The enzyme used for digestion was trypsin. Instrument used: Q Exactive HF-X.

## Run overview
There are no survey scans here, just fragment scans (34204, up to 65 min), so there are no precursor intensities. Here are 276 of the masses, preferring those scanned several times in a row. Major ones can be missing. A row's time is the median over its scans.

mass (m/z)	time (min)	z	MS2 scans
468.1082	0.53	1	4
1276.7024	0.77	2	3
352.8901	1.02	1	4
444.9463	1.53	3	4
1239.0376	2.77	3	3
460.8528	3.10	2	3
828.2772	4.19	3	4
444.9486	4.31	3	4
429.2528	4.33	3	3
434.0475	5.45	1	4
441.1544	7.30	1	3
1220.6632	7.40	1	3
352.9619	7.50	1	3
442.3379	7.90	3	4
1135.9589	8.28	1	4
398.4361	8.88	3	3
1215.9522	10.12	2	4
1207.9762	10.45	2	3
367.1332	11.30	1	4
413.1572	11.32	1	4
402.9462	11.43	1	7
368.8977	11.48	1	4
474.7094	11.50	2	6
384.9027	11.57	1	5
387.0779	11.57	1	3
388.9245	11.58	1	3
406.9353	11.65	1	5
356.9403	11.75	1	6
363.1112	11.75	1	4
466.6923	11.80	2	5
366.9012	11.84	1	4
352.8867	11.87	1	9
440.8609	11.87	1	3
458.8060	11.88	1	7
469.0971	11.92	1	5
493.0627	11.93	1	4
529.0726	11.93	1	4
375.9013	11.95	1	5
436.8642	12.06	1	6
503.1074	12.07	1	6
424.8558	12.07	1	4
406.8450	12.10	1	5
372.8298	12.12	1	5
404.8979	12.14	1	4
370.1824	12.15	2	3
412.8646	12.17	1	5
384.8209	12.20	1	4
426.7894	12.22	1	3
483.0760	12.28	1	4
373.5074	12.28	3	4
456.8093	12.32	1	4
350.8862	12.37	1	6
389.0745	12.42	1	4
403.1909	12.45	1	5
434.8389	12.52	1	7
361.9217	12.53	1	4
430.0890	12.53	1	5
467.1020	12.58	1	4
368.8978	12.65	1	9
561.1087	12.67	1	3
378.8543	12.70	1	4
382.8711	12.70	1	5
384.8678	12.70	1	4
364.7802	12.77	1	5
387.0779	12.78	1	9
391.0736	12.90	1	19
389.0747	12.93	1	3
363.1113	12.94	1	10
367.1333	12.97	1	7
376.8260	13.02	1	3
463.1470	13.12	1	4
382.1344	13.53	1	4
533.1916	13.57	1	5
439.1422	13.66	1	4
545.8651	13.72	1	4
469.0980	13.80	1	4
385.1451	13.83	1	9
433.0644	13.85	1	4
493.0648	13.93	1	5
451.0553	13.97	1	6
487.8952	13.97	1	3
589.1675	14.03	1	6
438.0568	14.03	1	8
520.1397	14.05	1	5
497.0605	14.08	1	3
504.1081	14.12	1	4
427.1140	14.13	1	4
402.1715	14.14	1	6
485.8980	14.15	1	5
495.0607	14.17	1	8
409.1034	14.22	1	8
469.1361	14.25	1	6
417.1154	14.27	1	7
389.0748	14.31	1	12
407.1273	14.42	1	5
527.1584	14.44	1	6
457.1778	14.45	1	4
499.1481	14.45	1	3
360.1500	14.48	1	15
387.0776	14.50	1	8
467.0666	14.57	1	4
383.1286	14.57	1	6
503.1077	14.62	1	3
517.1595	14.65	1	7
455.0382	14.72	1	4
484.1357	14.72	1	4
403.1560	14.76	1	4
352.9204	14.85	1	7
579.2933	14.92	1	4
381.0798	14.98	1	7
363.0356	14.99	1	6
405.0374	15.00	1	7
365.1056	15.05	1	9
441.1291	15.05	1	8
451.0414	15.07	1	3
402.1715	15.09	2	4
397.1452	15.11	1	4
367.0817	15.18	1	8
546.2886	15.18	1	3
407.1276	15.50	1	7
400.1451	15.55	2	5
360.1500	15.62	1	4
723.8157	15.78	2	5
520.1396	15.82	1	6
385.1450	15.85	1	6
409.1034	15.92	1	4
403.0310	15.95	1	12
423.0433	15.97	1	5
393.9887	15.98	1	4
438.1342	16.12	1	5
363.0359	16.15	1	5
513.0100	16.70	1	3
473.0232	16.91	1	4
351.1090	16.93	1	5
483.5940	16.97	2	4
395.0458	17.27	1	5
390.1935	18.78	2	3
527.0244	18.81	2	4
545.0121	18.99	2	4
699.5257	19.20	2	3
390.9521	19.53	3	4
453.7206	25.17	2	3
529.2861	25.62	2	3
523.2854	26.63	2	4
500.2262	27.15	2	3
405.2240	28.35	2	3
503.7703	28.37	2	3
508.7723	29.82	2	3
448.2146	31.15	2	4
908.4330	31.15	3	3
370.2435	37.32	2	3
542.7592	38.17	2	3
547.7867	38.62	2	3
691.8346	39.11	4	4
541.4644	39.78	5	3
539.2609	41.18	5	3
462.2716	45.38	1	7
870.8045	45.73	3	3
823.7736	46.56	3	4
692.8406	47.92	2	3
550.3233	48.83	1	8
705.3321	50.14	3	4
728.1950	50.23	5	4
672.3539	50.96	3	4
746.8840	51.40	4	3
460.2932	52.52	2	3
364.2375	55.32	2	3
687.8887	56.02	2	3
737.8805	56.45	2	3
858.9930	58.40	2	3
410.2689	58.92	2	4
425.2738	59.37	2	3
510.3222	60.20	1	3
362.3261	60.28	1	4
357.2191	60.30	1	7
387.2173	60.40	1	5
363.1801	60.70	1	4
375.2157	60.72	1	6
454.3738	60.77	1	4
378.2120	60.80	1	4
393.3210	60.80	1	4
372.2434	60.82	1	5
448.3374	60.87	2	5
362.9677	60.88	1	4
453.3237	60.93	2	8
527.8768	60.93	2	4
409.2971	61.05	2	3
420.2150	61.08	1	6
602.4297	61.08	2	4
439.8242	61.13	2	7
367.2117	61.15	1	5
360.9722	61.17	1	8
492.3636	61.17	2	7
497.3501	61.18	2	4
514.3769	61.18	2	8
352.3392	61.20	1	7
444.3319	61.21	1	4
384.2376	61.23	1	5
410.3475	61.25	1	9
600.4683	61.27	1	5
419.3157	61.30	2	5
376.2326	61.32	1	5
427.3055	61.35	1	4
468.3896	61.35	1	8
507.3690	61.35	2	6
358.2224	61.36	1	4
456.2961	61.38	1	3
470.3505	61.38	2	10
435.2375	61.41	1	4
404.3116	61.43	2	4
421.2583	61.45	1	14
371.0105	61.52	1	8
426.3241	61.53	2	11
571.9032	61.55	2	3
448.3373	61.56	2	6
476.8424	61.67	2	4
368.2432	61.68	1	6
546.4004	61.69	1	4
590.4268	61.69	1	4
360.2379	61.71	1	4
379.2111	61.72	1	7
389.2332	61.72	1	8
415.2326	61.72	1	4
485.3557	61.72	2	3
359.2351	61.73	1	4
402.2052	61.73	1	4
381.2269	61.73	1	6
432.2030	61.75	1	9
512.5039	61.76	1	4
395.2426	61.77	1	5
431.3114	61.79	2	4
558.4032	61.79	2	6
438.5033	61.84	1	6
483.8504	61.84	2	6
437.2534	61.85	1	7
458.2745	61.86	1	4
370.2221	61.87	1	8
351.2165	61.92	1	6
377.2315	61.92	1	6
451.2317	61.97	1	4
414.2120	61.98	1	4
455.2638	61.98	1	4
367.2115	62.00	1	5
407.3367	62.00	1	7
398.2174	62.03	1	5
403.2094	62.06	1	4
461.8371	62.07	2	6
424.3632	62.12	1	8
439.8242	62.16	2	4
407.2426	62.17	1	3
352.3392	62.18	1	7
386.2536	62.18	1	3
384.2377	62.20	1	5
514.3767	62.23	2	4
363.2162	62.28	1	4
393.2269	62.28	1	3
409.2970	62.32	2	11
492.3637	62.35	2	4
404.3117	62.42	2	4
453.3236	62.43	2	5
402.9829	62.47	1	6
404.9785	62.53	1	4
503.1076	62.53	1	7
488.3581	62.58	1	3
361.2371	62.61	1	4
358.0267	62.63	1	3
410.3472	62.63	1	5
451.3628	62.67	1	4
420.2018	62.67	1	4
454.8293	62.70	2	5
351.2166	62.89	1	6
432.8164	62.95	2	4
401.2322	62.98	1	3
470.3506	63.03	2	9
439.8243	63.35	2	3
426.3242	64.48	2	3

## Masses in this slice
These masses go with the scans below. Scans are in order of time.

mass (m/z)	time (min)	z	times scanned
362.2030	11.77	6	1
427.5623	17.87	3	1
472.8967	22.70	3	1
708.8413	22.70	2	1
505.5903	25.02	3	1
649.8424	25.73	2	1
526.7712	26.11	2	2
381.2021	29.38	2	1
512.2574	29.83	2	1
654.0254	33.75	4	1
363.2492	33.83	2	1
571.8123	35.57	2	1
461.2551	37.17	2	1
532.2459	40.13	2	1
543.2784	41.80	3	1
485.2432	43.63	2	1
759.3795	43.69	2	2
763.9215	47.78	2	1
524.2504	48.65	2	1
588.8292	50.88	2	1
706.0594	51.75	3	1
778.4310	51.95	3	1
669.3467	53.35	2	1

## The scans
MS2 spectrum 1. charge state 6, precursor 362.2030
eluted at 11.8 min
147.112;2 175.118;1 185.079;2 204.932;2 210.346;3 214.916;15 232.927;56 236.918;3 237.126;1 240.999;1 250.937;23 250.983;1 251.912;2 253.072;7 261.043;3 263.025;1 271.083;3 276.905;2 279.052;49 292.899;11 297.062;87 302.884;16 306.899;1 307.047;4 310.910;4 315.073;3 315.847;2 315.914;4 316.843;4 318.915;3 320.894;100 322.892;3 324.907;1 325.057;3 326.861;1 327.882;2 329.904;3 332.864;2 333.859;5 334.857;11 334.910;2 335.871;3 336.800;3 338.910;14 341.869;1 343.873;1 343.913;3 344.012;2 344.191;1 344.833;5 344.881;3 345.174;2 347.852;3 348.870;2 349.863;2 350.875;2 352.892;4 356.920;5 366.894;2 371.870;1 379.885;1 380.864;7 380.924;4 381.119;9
Sequence: unassigned

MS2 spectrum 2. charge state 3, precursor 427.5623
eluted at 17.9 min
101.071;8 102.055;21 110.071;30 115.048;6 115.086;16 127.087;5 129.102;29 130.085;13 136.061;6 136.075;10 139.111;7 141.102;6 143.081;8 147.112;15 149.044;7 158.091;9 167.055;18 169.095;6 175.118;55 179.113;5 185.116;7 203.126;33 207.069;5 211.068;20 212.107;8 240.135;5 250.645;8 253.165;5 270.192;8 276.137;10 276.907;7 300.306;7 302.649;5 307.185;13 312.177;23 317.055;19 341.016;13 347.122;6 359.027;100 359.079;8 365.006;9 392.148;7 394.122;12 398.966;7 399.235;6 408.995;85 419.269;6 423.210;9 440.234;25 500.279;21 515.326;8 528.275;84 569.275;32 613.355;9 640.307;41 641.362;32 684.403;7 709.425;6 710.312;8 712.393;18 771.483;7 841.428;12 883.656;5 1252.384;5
Sequence: IERLEAEQHR
Confidence: 98%
Annotated peaks: 101.071 (immonium Q), 102.055 (immonium E), 110.071 (immonium H), 158.091 (y1-NH3), 175.118 (y1), 212.107 (y3-NH3 2+), 276.137 (y4-H2O 2+), 312.177 (y2), 399.235 (b3), 423.210 (y3-NH3), 440.234 (y3), 528.275 (internal ERLE), 569.275 (y4), 640.307 (y5), 641.362 (b5), 684.403 (a6), 712.393 (b6), 841.428 (b7)

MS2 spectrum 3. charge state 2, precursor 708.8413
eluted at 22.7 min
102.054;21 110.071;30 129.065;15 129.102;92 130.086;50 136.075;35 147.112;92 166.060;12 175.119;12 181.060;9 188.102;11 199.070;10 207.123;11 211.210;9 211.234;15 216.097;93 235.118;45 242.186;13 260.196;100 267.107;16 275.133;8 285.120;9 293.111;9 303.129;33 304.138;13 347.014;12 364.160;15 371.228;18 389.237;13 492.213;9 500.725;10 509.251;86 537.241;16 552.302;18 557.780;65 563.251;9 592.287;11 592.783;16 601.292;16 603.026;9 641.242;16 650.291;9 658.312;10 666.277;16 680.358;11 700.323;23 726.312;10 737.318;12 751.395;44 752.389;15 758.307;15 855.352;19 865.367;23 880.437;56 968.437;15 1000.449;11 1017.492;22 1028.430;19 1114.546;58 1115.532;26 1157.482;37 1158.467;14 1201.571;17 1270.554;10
Sequence: TNSPHEAQYEIK
Confidence: 50%
Competing matches: TNSPHEAQYELK - 50%
Annotated peaks (first sequence): 102.054 (immonium E), 110.071 (immonium H), 129.102 (y1-H2O), 130.086 (y1-NH3), 136.075 (immonium Y), 147.112 (y1), 188.102 (a2), 199.070 (b2-NH3), 207.123 (internal PH-CO), 216.097 (b2), 235.118 (internal PH), 242.186 (y2-H2O), 260.196 (y2), 267.107 (internal HE), 275.133 (a3), 285.120 (b3-H2O), 293.111 (internal YE), 303.129 (b3), 364.160 (internal PHE), 371.228 (y3-H2O), 389.237 (y3), 509.251 (y8 2+), 537.241 (b5), 552.302 (y4), 557.780 (y9 2+), 563.251 (internal PHEAQ), 592.287 (y10-H2O 2+), 592.783 (y10-NH3 2+), 601.292 (y10 2+), 658.312 (y11 2+), 666.277 (b6), 680.358 (y5), 700.323 (prec-NH3 2+), 726.312 (internal PHEAQY), 737.318 (b7), 751.395 (y6), 865.367 (b8), 880.437 (y7), 1000.449 (a9), 1017.492 (y8), 1028.430 (b9), 1114.546 (y9), 1157.482 (b10), 1201.571 (y10), 1270.554 (b11)

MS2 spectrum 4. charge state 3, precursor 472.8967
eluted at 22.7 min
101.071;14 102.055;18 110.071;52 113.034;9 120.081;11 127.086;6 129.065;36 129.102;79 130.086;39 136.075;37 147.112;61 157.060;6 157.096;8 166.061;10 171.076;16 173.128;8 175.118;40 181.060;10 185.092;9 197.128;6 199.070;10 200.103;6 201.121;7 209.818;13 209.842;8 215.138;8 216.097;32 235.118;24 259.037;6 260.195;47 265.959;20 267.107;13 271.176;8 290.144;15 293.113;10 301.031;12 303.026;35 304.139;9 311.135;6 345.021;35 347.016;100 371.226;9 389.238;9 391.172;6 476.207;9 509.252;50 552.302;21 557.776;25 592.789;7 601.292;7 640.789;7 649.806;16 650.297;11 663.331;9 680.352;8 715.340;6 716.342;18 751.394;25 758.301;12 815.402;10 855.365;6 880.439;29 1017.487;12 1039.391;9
Sequence: TNSPHEAQYEIK
Confidence: 50%
Competing matches: TNSPHEAQYELK - 50%
Annotated peaks (first sequence): 101.071 (immonium Q), 102.055 (immonium E), 110.071 (immonium H), 129.102 (y1-H2O), 130.086 (y1-NH3), 136.075 (immonium Y), 147.112 (y1), 157.096 (internal SP-CO), 185.092 (internal SP), 199.070 (b2-NH3), 200.103 (internal AQ), 216.097 (b2), 235.118 (internal PH), 260.195 (y2), 267.107 (internal HE), 293.113 (internal YE), 371.226 (y3-H2O), 389.238 (y3), 509.252 (y8 2+), 552.302 (y4), 557.776 (y9 2+), 601.292 (y10 2+), 649.806 (y11-NH3 2+), 663.331 (y5-NH3), 680.352 (y5), 751.394 (y6), 880.439 (y7), 1017.487 (y8)

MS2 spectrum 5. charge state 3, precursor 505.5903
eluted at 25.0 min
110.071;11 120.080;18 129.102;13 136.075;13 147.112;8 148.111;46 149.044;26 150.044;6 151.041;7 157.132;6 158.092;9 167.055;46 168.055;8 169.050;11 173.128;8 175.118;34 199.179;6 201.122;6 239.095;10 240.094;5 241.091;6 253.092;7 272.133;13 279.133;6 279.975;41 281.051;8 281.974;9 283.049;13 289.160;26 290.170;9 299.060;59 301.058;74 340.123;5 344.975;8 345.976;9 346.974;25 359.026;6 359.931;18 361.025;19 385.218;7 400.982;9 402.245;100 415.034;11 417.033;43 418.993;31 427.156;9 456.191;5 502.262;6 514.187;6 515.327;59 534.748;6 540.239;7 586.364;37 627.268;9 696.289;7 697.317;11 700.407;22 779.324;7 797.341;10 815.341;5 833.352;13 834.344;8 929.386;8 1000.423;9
Sequence: ISSHDSSTNALINR
Confidence: 99%
Annotated peaks: 110.071 (immonium H), 158.092 (y1-NH3), 173.128 (a2), 175.118 (y1), 201.122 (b2), 272.133 (y2-NH3), 289.160 (y2), 340.123 (internal SHD), 385.218 (y3-NH3), 402.245 (y3), 427.156 (internal SSHD), 456.191 (b9-H2O 2+), 515.327 (y4), 540.239 (b5), 586.364 (y5), 627.268 (b6), 696.289 (b7-H2O), 700.407 (y6), 797.341 (b8-H2O), 815.341 (b8), 929.386 (b9), 1000.423 (b10)

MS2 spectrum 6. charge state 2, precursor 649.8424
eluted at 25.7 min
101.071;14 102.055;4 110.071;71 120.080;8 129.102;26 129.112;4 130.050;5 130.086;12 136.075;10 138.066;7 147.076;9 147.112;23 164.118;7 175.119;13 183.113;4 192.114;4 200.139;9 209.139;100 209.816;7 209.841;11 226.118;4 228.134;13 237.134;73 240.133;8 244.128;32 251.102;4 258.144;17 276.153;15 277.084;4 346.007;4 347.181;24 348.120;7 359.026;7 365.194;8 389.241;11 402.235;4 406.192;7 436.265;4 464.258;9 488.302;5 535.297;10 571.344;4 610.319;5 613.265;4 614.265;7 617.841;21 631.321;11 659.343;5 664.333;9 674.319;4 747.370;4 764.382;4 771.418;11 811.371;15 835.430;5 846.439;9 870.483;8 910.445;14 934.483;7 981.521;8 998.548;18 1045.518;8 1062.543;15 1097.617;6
Sequence: HVQVAEM(+15.99)VIEK
Confidence: 99%
Annotated peaks: 101.071 (immonium Q), 102.055 (immonium E), 110.071 (immonium H), 129.102 (y1-H2O), 130.086 (y1-NH3), 147.112 (y1), 200.139 (internal VQ-CO), 209.139 (a2), 228.134 (internal VQ), 237.134 (b2), 258.144 (y2-H2O), 276.153 (y2), 277.084 (internal EM(+15.99)), 347.181 (b3-H2O), 348.120 (internal AEM(+15.99)), 365.194 (b3), 389.241 (y3), 406.192 (b7 2+), 436.265 (a4), 464.258 (b4), 488.302 (y4), 535.297 (b5), 571.344 (y5-CH4SO), 617.841 (prec-CH4SO 2+), 664.333 (b6), 747.370 (y6-NH3), 764.382 (y6), 771.418 (y7-CH4SO), 811.371 (b7), 835.430 (y7), 846.439 (b8-CH4SO), 870.483 (y8-CH4SO), 910.445 (b8), 934.483 (y8), 998.548 (y9-CH4SO), 1045.518 (y9-NH3), 1062.543 (y9), 1097.617 (y10-CH4SO)

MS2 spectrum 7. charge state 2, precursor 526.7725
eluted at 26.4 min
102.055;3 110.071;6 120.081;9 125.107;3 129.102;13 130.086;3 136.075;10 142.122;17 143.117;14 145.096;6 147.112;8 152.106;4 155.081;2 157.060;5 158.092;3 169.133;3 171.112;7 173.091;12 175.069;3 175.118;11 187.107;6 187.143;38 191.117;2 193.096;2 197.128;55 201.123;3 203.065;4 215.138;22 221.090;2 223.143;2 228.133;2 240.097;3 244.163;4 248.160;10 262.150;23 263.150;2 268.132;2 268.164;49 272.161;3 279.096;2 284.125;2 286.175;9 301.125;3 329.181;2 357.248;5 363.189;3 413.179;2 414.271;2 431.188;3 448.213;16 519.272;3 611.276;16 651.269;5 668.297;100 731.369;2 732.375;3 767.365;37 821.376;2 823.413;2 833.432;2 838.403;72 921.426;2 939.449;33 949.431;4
Sequence: ITAVGYGESR
Confidence: 99%
Annotated peaks: 102.055 (immonium E), 136.075 (immonium Y), 143.117 (internal AV-CO), 145.096 (internal TA-CO), 155.081 (internal TA-H2O), 158.092 (y1-NH3), 171.112 (internal AV), 173.091 (internal TA), 175.118 (y1), 187.143 (a2), 193.096 (internal GY-CO), 197.128 (b2-H2O), 215.138 (b2), 221.090 (internal GY), 228.133 (internal AVG), 262.150 (y2), 268.164 (b3-H2O), 272.161 (internal TAV), 286.175 (b3), 329.181 (internal TAVG), 431.188 (y4-NH3), 448.213 (y4), 611.276 (y5), 651.269 (y6-NH3), 668.297 (y6), 767.365 (y7), 821.376 (y8-NH3), 838.403 (y8), 939.449 (y9)

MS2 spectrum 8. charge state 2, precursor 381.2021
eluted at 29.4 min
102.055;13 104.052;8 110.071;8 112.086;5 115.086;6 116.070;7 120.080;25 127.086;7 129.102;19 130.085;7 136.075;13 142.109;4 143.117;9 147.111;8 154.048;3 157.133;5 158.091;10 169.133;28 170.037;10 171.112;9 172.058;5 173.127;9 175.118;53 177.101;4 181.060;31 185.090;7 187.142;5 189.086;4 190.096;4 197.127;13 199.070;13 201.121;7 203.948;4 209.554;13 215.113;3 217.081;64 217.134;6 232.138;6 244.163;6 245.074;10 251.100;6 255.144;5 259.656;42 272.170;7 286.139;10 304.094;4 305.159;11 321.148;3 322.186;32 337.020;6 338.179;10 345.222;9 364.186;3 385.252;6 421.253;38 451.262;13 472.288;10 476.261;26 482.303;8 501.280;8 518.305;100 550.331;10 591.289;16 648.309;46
Sequence: LGDMIGR
Confidence: 99%
Annotated peaks: 104.052 (immonium M), 112.086 (immonium R-NH3), 143.117 (a2), 158.091 (y1-NH3), 171.112 (b2), 175.118 (y1), 215.113 (y2-NH3), 232.138 (y2), 286.139 (b3), 304.094 (internal GDM), 345.222 (y3), 476.261 (y4), 591.289 (y5), 648.309 (y6)

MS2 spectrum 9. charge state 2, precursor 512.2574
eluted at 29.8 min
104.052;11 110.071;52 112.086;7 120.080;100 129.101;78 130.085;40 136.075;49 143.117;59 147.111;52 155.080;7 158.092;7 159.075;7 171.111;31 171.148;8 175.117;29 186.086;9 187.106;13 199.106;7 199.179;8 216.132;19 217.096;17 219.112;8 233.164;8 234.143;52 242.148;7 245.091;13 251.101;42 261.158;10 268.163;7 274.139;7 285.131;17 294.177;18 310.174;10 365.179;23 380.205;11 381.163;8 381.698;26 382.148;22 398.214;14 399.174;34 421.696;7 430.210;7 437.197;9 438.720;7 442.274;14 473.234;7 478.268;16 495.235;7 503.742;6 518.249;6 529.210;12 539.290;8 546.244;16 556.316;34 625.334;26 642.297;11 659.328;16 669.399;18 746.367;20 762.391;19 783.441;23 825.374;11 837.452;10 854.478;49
Sequence: FNHFIMSK
Confidence: 99%
Annotated peaks: 104.052 (immonium M), 110.071 (immonium H), 120.080 (immonium F), 129.101 (y1-H2O), 130.085 (y1-NH3), 147.111 (y1), 216.132 (y2-H2O), 233.164 (internal FI-CO), 234.143 (y2), 245.091 (b2-NH3), 261.158 (internal FI), 285.131 (internal HF), 365.179 (y3), 381.163 (b3-H2O), 381.698 (y6 2+), 382.148 (b3-NH3), 398.214 (internal HFI), 399.174 (b3), 430.210 (y7-NH3 2+), 438.720 (y7 2+), 478.268 (y4), 503.742 (prec-NH3 2+), 518.249 (a4), 529.210 (b4-NH3), 546.244 (b4), 625.334 (y5), 642.297 (b5-NH3), 659.328 (b5), 762.391 (y6)

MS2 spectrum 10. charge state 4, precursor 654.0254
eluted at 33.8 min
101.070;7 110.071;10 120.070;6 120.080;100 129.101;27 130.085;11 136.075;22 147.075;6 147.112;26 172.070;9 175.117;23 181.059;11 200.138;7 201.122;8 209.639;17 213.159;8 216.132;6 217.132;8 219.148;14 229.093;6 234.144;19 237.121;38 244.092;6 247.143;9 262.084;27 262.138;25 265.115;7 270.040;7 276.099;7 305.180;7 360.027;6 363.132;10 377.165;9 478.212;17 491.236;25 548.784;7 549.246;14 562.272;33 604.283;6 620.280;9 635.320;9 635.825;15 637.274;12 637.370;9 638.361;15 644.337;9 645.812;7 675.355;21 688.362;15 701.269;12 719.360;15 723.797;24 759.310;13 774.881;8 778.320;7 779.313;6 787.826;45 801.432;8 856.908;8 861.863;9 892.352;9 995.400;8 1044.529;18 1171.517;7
Sequence: NM(+15.99)TPFGGGNFTNTCAATENCGGFASK
Confidence: 90%
Annotated peaks: 120.080 (immonium F), 129.101 (y1-H2O), 130.085 (y1-NH3), 147.112 (y1), 172.070 (internal GGG), 216.132 (y2-H2O), 229.093 (internal GGN), 234.144 (y2), 262.084 (b2), 276.099 (internal TCA), 305.180 (y3), 363.132 (b3), 778.320 (b8), 779.313 (y16-NH3 2+), 787.826 (y16 2+), 892.352 (b9), 995.400 (y21-NH3 2+)

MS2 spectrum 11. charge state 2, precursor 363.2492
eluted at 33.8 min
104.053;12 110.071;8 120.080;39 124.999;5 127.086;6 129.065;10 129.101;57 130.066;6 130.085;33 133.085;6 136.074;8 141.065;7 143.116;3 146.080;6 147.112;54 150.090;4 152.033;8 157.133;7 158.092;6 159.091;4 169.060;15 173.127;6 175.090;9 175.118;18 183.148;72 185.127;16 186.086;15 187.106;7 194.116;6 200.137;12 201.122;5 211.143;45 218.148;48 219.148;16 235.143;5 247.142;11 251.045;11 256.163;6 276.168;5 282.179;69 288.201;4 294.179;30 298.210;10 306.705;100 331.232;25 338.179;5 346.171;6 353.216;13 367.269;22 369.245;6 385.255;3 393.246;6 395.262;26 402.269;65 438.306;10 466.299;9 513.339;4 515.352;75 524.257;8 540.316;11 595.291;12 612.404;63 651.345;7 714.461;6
Sequence: LPLAIAK
Confidence: 99%
Annotated peaks: 129.101 (y1-H2O), 130.085 (y1-NH3), 147.112 (y1), 157.133 (internal LA-CO), 183.148 (a2), 185.127 (internal LA), 200.137 (y2-H2O), 201.122 (y2-NH3), 211.143 (b2), 218.148 (y2), 256.163 (internal AIA), 282.179 (internal PLA), 298.210 (internal LAI), 306.705 (y6 2+), 331.232 (y3), 367.269 (a4), 369.245 (internal LAIA), 395.262 (b4), 402.269 (y4), 466.299 (internal PLAIA), 515.352 (y5), 612.404 (y6)

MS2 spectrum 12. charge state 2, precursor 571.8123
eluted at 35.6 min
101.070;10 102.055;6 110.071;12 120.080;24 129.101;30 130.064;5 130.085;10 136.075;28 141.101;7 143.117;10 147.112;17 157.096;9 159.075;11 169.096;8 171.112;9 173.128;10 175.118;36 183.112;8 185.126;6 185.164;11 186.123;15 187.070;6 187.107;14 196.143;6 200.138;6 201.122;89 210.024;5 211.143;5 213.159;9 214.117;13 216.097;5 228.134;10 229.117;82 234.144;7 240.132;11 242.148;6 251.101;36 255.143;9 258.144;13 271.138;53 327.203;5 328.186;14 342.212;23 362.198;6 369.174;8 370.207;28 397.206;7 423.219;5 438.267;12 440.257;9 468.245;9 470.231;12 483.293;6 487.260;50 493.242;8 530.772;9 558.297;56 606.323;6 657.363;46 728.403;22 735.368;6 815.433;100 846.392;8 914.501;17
Sequence: DLVSAVAPTNR
Confidence: 99%
Annotated peaks: 141.101 (internal AP-CO), 143.117 (internal AV-CO), 159.075 (internal SA), 169.096 (internal AP), 171.112 (internal AV), 175.118 (y1), 185.164 (internal LV-CO), 187.107 (internal VS), 201.122 (a2), 213.159 (internal LV), 216.097 (internal TN), 229.117 (b2), 240.132 (internal VSA-H2O), 242.148 (internal AVA), 258.144 (internal VSA), 271.138 (y5-NH3 2+), 328.186 (b3), 397.206 (b4-H2O), 468.245 (b5-H2O), 470.231 (y4-NH3), 487.260 (y4), 558.297 (y5), 657.363 (y6), 728.403 (y7), 815.433 (y8), 914.501 (y9)

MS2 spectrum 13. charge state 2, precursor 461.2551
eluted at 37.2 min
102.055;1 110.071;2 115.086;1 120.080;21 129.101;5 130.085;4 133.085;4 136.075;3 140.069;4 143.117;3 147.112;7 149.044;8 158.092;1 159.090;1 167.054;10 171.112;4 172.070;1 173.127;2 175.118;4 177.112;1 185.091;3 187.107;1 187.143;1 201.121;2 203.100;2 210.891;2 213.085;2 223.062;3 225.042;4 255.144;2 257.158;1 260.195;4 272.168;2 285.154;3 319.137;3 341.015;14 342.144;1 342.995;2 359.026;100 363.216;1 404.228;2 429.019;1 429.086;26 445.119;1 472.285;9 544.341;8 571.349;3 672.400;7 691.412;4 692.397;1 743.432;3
Sequence: ETFGNIIK
Confidence: 98%
Annotated peaks: 102.055 (a1), 120.080 (immonium F), 129.101 (y1-H2O), 130.085 (y1-NH3), 147.112 (y1), 203.100 (a2), 213.085 (b2-H2O), 260.195 (y2), 544.341 (y5), 691.412 (y6)

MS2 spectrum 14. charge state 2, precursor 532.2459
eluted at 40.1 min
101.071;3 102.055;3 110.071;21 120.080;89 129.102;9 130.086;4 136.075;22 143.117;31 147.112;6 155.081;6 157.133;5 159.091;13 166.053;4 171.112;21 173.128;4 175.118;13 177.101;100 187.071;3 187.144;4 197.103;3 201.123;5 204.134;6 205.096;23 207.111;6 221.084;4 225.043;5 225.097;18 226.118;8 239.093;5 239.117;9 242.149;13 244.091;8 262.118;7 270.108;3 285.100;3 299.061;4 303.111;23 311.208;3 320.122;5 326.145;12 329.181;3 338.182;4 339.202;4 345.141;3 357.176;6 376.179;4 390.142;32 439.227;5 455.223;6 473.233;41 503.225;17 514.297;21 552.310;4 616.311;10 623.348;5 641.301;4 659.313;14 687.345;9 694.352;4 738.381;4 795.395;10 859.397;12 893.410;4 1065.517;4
Sequence: GFGDALISHM(+15.99)
Confidence: 99%
Annotated peaks: 102.055 (y1-CH4SO), 110.071 (immonium H), 120.080 (immonium F), 166.053 (y1), 173.128 (internal IS-CO), 177.101 (a2), 187.071 (internal DA), 197.103 (internal SH-CO), 201.123 (internal IS), 205.096 (b2), 225.097 (internal SH), 244.091 (internal GDA), 262.118 (b3), 285.100 (y2-H2O), 303.111 (y2), 320.122 (internal FGD), 326.145 (y3-CH4SO), 338.182 (internal ISH), 357.176 (internal GDAL), 390.142 (y3), 439.227 (y4-CH4SO), 503.225 (y4), 552.310 (y5-CH4SO), 616.311 (y5), 623.348 (y6-CH4SO), 687.345 (y6), 795.395 (y8-CH4SO), 859.397 (y8)

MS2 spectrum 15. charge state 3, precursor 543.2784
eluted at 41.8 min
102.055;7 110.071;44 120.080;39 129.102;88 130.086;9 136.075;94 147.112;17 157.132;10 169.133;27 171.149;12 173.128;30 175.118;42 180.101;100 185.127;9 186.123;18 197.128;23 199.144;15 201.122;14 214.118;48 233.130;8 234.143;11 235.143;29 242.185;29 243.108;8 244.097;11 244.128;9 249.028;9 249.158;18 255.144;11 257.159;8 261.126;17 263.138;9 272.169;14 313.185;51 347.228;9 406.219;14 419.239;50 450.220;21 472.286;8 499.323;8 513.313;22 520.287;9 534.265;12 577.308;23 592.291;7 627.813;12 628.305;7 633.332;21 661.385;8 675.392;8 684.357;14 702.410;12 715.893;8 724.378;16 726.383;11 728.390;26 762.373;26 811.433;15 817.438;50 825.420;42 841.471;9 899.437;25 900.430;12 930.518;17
Sequence: LM(+15.99)LANGLHEVDFPR
Confidence: 99%
Annotated peaks: 102.055 (immonium E), 110.071 (immonium H), 120.080 (immonium F), 175.118 (y1), 197.128 (b2-CH4SO), 233.130 (a2), 243.108 (internal ANG), 255.144 (y2-NH3), 261.126 (b2), 272.169 (y2), 419.239 (y3), 450.220 (y7 2+), 534.265 (y4), 592.291 (y10 2+), 627.813 (y11 2+), 633.332 (y5), 684.357 (y12 2+), 762.373 (y6), 899.437 (y7)

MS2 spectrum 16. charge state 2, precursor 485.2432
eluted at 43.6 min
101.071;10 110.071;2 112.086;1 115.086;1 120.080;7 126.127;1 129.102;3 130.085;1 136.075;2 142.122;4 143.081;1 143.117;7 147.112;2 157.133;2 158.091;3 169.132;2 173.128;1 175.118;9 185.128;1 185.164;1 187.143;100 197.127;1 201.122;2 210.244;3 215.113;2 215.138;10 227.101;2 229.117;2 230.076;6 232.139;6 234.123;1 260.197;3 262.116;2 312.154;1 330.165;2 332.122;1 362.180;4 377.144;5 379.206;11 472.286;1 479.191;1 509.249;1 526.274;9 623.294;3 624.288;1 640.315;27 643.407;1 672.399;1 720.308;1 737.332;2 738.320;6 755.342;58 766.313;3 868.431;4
Sequence: TLDNFFGR
Confidence: 99%
Annotated peaks: 112.086 (immonium R-NH3), 120.080 (immonium F), 158.091 (y1-NH3), 175.118 (y1), 187.143 (a2), 197.127 (b2-H2O), 201.122 (internal LD-CO), 215.113 (y2-NH3), 215.138 (b2), 229.117 (internal LD), 230.076 (internal DN), 232.139 (y2), 234.123 (internal NF-CO), 262.116 (internal NF), 312.154 (b3-H2O), 330.165 (b3), 362.180 (y3-NH3), 377.144 (internal DNF), 379.206 (y3), 509.249 (y4-NH3), 526.274 (y4), 623.294 (y5-NH3), 640.315 (y5), 737.332 (y6-H2O), 738.320 (y6-NH3), 755.342 (y6), 868.431 (y7)

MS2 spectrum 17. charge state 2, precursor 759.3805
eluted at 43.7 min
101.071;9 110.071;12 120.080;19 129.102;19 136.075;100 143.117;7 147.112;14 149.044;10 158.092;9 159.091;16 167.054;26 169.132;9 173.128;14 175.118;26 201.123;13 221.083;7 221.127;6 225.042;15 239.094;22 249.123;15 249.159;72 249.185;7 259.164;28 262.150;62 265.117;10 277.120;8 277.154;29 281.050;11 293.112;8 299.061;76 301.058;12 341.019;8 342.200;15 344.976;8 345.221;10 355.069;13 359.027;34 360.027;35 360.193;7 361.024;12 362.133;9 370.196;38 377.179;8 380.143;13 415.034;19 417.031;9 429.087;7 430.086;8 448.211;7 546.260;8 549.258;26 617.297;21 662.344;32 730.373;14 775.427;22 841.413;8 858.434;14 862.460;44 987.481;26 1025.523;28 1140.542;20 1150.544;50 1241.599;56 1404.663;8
Sequence: IYTDYSLLTADSR
Confidence: 99%
Annotated peaks: 136.075 (immonium Y), 158.092 (y1-NH3), 173.128 (internal SL-CO), 175.118 (y1), 201.123 (internal SL), 249.159 (a2), 262.150 (y2), 265.117 (internal YT), 277.154 (b2), 360.193 (b3-H2O), 362.133 (internal YTD-H2O), 377.179 (y3), 380.143 (internal YTD), 448.211 (y4), 549.258 (y5), 662.344 (y6), 775.427 (y7), 862.460 (y8), 1025.523 (y9), 1140.542 (y10), 1241.599 (y11), 1404.663 (y12)

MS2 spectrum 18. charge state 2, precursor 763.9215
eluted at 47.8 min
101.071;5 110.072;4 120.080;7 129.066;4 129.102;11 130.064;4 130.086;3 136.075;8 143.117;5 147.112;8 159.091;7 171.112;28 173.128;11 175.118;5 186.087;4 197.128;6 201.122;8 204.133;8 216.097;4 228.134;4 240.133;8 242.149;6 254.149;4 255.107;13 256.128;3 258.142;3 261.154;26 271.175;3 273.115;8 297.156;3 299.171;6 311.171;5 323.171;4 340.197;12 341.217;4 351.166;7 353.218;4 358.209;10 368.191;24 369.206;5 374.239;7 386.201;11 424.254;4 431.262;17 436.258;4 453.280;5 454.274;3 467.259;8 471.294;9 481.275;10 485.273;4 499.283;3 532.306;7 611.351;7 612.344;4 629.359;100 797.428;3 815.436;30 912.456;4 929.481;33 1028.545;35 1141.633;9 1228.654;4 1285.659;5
Sequence: IGAGSLVNWPTGLGGK
Confidence: 75%
Annotated peaks: 101.071 (internal GA-CO), 129.066 (internal GA), 129.102 (y1-H2O), 130.086 (y1-NH3), 143.117 (a2), 147.112 (y1), 159.091 (immonium W), 171.112 (b2), 173.128 (internal SL-CO), 186.087 (internal GAG), 201.122 (internal SL), 204.133 (y2), 216.097 (internal AGS), 228.134 (internal GLG), 240.133 (internal GSL-H2O), 242.149 (b3), 256.128 (internal PTG), 258.142 (internal GSL), 261.154 (y3), 271.175 (a4), 299.171 (b4), 358.209 (a5), 368.191 (b5-H2O), 374.239 (y4), 386.201 (b5), 431.262 (y5), 481.275 (b6-H2O), 499.283 (b6), 532.306 (y6), 611.351 (y7-H2O), 629.359 (y7), 797.428 (y8-H2O), 815.436 (y8), 912.456 (y9-NH3), 929.481 (y9), 1028.545 (y10), 1141.633 (y11), 1228.654 (y12)

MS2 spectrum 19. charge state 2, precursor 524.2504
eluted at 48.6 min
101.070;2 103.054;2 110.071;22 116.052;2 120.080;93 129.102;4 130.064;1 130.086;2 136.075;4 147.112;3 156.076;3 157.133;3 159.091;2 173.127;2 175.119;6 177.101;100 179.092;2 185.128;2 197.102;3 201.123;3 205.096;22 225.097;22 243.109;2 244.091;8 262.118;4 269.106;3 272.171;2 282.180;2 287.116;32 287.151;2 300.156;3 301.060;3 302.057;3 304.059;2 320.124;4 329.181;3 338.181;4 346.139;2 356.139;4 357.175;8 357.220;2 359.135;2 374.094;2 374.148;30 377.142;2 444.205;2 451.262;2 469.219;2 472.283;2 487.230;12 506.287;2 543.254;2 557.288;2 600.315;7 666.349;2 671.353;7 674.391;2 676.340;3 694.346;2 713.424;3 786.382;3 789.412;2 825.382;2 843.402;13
Against scan 14, this peptide measures about 15.99 Da lighter. Recurring here: scan 14's b2 and b3. Moved by the same mass: scan 14's y2 to 287.116, y3 to 374.148, y4 to 487.230, y5 to 600.315, y6 to 671.353.
Sequence: GFGDALISHM
Confidence: 99%
Annotated peaks: 110.071 (immonium H), 120.080 (immonium F), 157.133 (internal AL-CO), 173.127 (internal IS-CO), 177.101 (a2), 185.128 (internal AL), 197.102 (internal SH-CO), 201.123 (internal IS), 205.096 (b2), 225.097 (internal SH), 244.091 (internal GDA), 262.118 (b3), 269.106 (y2-H2O), 287.116 (y2), 300.156 (internal DAL), 320.124 (internal FGD), 338.181 (internal ISH), 356.139 (y3-H2O), 357.175 (internal GDAL), 359.135 (b4-H2O), 374.148 (y3), 377.142 (b4), 451.262 (internal LISH), 469.219 (y4-H2O), 487.230 (y4), 543.254 (b6-H2O), 600.315 (y5), 671.353 (y6), 786.382 (y7), 825.382 (y8-H2O), 843.402 (y8)

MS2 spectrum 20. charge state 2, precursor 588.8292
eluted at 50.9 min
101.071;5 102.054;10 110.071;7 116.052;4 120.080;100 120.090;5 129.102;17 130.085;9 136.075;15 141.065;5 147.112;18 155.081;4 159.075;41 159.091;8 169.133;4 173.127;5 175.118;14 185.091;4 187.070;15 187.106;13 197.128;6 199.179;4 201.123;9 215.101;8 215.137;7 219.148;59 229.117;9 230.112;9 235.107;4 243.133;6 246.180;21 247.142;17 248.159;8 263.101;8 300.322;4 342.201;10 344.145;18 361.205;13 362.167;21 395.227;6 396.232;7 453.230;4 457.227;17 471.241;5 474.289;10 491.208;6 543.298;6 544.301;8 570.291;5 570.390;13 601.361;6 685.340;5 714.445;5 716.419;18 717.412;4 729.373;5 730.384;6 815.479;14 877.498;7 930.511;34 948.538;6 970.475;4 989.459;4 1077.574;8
Sequence: VFDVELLDVK
Confidence: 99%
Annotated peaks: 102.054 (immonium E), 120.080 (immonium F), 129.102 (y1-H2O), 130.085 (y1-NH3), 147.112 (y1), 187.106 (internal DV-CO), 201.123 (internal VE-CO), 215.101 (internal DV), 215.137 (internal EL-CO), 219.148 (a2), 229.117 (internal VE), 235.107 (internal FD-CO), 243.133 (internal EL), 246.180 (y2), 247.142 (b2), 263.101 (internal FD), 342.201 (internal VEL), 344.145 (internal DVE), 361.205 (y3), 362.167 (b3), 457.227 (internal DVEL), 471.241 (internal ELLD), 474.289 (y4), 491.208 (internal FDVE), 685.340 (b6-H2O), 716.419 (y6), 815.479 (y7), 930.511 (y8), 1077.574 (y9)

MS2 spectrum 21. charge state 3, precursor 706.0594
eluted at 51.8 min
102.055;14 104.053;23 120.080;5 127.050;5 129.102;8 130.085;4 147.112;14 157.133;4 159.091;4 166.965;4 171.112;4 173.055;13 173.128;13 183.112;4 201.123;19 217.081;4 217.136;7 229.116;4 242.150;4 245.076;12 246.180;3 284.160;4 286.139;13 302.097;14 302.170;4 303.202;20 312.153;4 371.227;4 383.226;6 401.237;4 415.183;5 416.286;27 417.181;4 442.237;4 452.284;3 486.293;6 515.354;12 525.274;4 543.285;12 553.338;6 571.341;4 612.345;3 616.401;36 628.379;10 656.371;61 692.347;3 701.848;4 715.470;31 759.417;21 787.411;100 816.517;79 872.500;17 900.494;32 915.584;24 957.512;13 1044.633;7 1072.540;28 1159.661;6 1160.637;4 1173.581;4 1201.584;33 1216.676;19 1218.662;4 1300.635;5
Sequence: RVGETLMIGDEVTVTVLGVK
Confidence: 99%
Annotated peaks: 102.055 (immonium E), 104.053 (immonium M), 120.080 (b2-NH3 2+), 129.102 (y1-H2O), 130.085 (y1-NH3), 147.112 (y1), 171.112 (internal IG), 173.055 (internal GD), 173.128 (internal VT-CO), 183.112 (internal VT-H2O), 201.123 (internal VT), 217.081 (internal DE-CO), 229.116 (internal EV), 245.076 (internal DE), 246.180 (y2), 284.160 (internal TVT-H2O), 286.139 (internal VGE), 302.097 (internal GDE), 302.170 (internal TVT), 303.202 (y3), 371.227 (internal TVLG), 401.237 (internal VTVT), 415.183 (internal IGDE), 416.286 (y4), 417.181 (internal MIGD), 442.237 (b4), 515.354 (y5), 525.274 (b5-H2O), 543.285 (b5), 616.401 (y6), 628.379 (a6), 656.371 (b6), 692.347 (b13-H2O 2+), 715.470 (y7), 759.417 (a7), 787.411 (b7), 816.517 (y8), 872.500 (a8), 900.494 (b8), 915.584 (y9), 957.512 (b9), 1044.633 (y10), 1072.540 (b10), 1159.661 (y11), 1201.584 (b11), 1216.676 (y12)

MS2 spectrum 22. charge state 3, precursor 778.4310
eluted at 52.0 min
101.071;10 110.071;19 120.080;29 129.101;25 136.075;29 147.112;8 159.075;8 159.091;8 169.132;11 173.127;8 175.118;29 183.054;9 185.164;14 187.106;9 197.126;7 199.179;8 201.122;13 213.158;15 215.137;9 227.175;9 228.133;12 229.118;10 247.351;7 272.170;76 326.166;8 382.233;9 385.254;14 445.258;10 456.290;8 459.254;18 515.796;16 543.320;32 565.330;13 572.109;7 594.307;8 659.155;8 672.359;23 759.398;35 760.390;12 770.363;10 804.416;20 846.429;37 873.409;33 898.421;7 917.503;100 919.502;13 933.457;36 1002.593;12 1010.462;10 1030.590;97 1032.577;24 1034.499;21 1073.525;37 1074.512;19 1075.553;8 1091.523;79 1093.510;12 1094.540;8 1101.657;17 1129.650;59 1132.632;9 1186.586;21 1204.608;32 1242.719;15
Sequence: YIREELLIVLGTSSSESALPR
Confidence: 99%
Annotated peaks: 136.075 (immonium Y), 159.075 (internal GT), 175.118 (y1), 185.164 (internal IV-CO), 199.179 (internal LL-CO), 213.158 (internal IV), 227.175 (internal LL), 272.170 (y2), 385.254 (y3), 456.290 (y4), 459.254 (b7 2+), 515.796 (b8 2+), 543.320 (y5), 565.330 (b9 2+), 672.359 (y6), 759.398 (y7), 804.416 (b6), 846.429 (y8), 917.503 (b7), 933.457 (y9), 1002.593 (a8), 1030.590 (b8), 1034.499 (y10), 1073.525 (y11-H2O), 1091.523 (y11), 1101.657 (a9), 1129.650 (b9), 1186.586 (y12-H2O), 1204.608 (y12)

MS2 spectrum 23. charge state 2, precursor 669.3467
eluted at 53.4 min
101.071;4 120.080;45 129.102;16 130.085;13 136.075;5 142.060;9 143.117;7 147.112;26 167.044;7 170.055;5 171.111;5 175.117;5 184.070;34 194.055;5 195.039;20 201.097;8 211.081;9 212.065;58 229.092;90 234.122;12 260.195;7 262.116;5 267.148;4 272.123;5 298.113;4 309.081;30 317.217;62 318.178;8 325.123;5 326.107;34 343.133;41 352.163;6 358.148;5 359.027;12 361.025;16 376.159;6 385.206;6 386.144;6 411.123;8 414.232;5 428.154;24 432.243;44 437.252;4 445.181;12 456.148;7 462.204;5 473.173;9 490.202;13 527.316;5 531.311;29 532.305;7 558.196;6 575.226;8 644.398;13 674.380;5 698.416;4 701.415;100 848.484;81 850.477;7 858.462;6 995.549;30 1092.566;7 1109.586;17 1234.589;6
Sequence: NNNFFGLVDGLK
Confidence: 99%
Annotated peaks: 120.080 (immonium F), 129.102 (y1-H2O), 130.085 (y1-NH3), 143.117 (internal GL-CO), 147.112 (y1), 171.111 (internal GL), 201.097 (a2), 211.081 (b2-H2O), 212.065 (b2-NH3), 229.092 (b2), 234.122 (internal NF-CO), 260.195 (y2), 262.116 (internal NF), 272.123 (internal VDG), 317.217 (y3), 318.178 (internal FGL), 325.123 (b3-H2O), 326.107 (b3-NH3), 343.133 (b3), 352.163 (internal FFG), 376.159 (internal NNF), 385.206 (internal GLVD), 414.232 (y4-H2O), 432.243 (y4), 462.204 (a4), 473.173 (b4-NH3), 490.202 (b4), 531.311 (y5), 644.398 (y6), 701.415 (y7), 848.484 (y8), 995.549 (y9), 1092.566 (y10-NH3), 1109.586 (y10)

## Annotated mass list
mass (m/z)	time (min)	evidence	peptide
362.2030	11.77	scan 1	no label
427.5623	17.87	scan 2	IERLEAEQHR
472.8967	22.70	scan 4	TNSPHEAQYEIK (I or L uncertain)
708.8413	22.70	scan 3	TNSPHEAQYEIK (I or L uncertain)
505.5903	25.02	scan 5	ISSHDSSTNALINR
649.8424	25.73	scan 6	HVQVAEM(+15.99)VIEK
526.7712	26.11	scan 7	ITAVGYGESR
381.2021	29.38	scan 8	LGDMIGR
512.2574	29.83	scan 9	FNHFIMSK
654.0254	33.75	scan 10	NM(+15.99)TPFGGGNFTNTCAATENCGGFASK
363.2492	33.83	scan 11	LPLAIAK
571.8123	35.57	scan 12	DLVSAVAPTNR
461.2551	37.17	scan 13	ETFGNIIK
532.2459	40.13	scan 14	GFGDALISHM(+15.99)
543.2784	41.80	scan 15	LM(+15.99)LANGLHEVDFPR
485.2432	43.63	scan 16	TLDNFFGR
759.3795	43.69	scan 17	IYTDYSLLTADSR
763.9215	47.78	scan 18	IGAGSLVNWPTGLGGK (uncertain)
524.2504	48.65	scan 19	GFGDALISHM
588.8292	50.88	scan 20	VFDVELLDVK
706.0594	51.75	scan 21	RVGETLMIGDEVTVTVLGVK
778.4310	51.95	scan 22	YIREELLIVLGTSSSESALPR
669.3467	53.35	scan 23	NNNFFGLVDGLK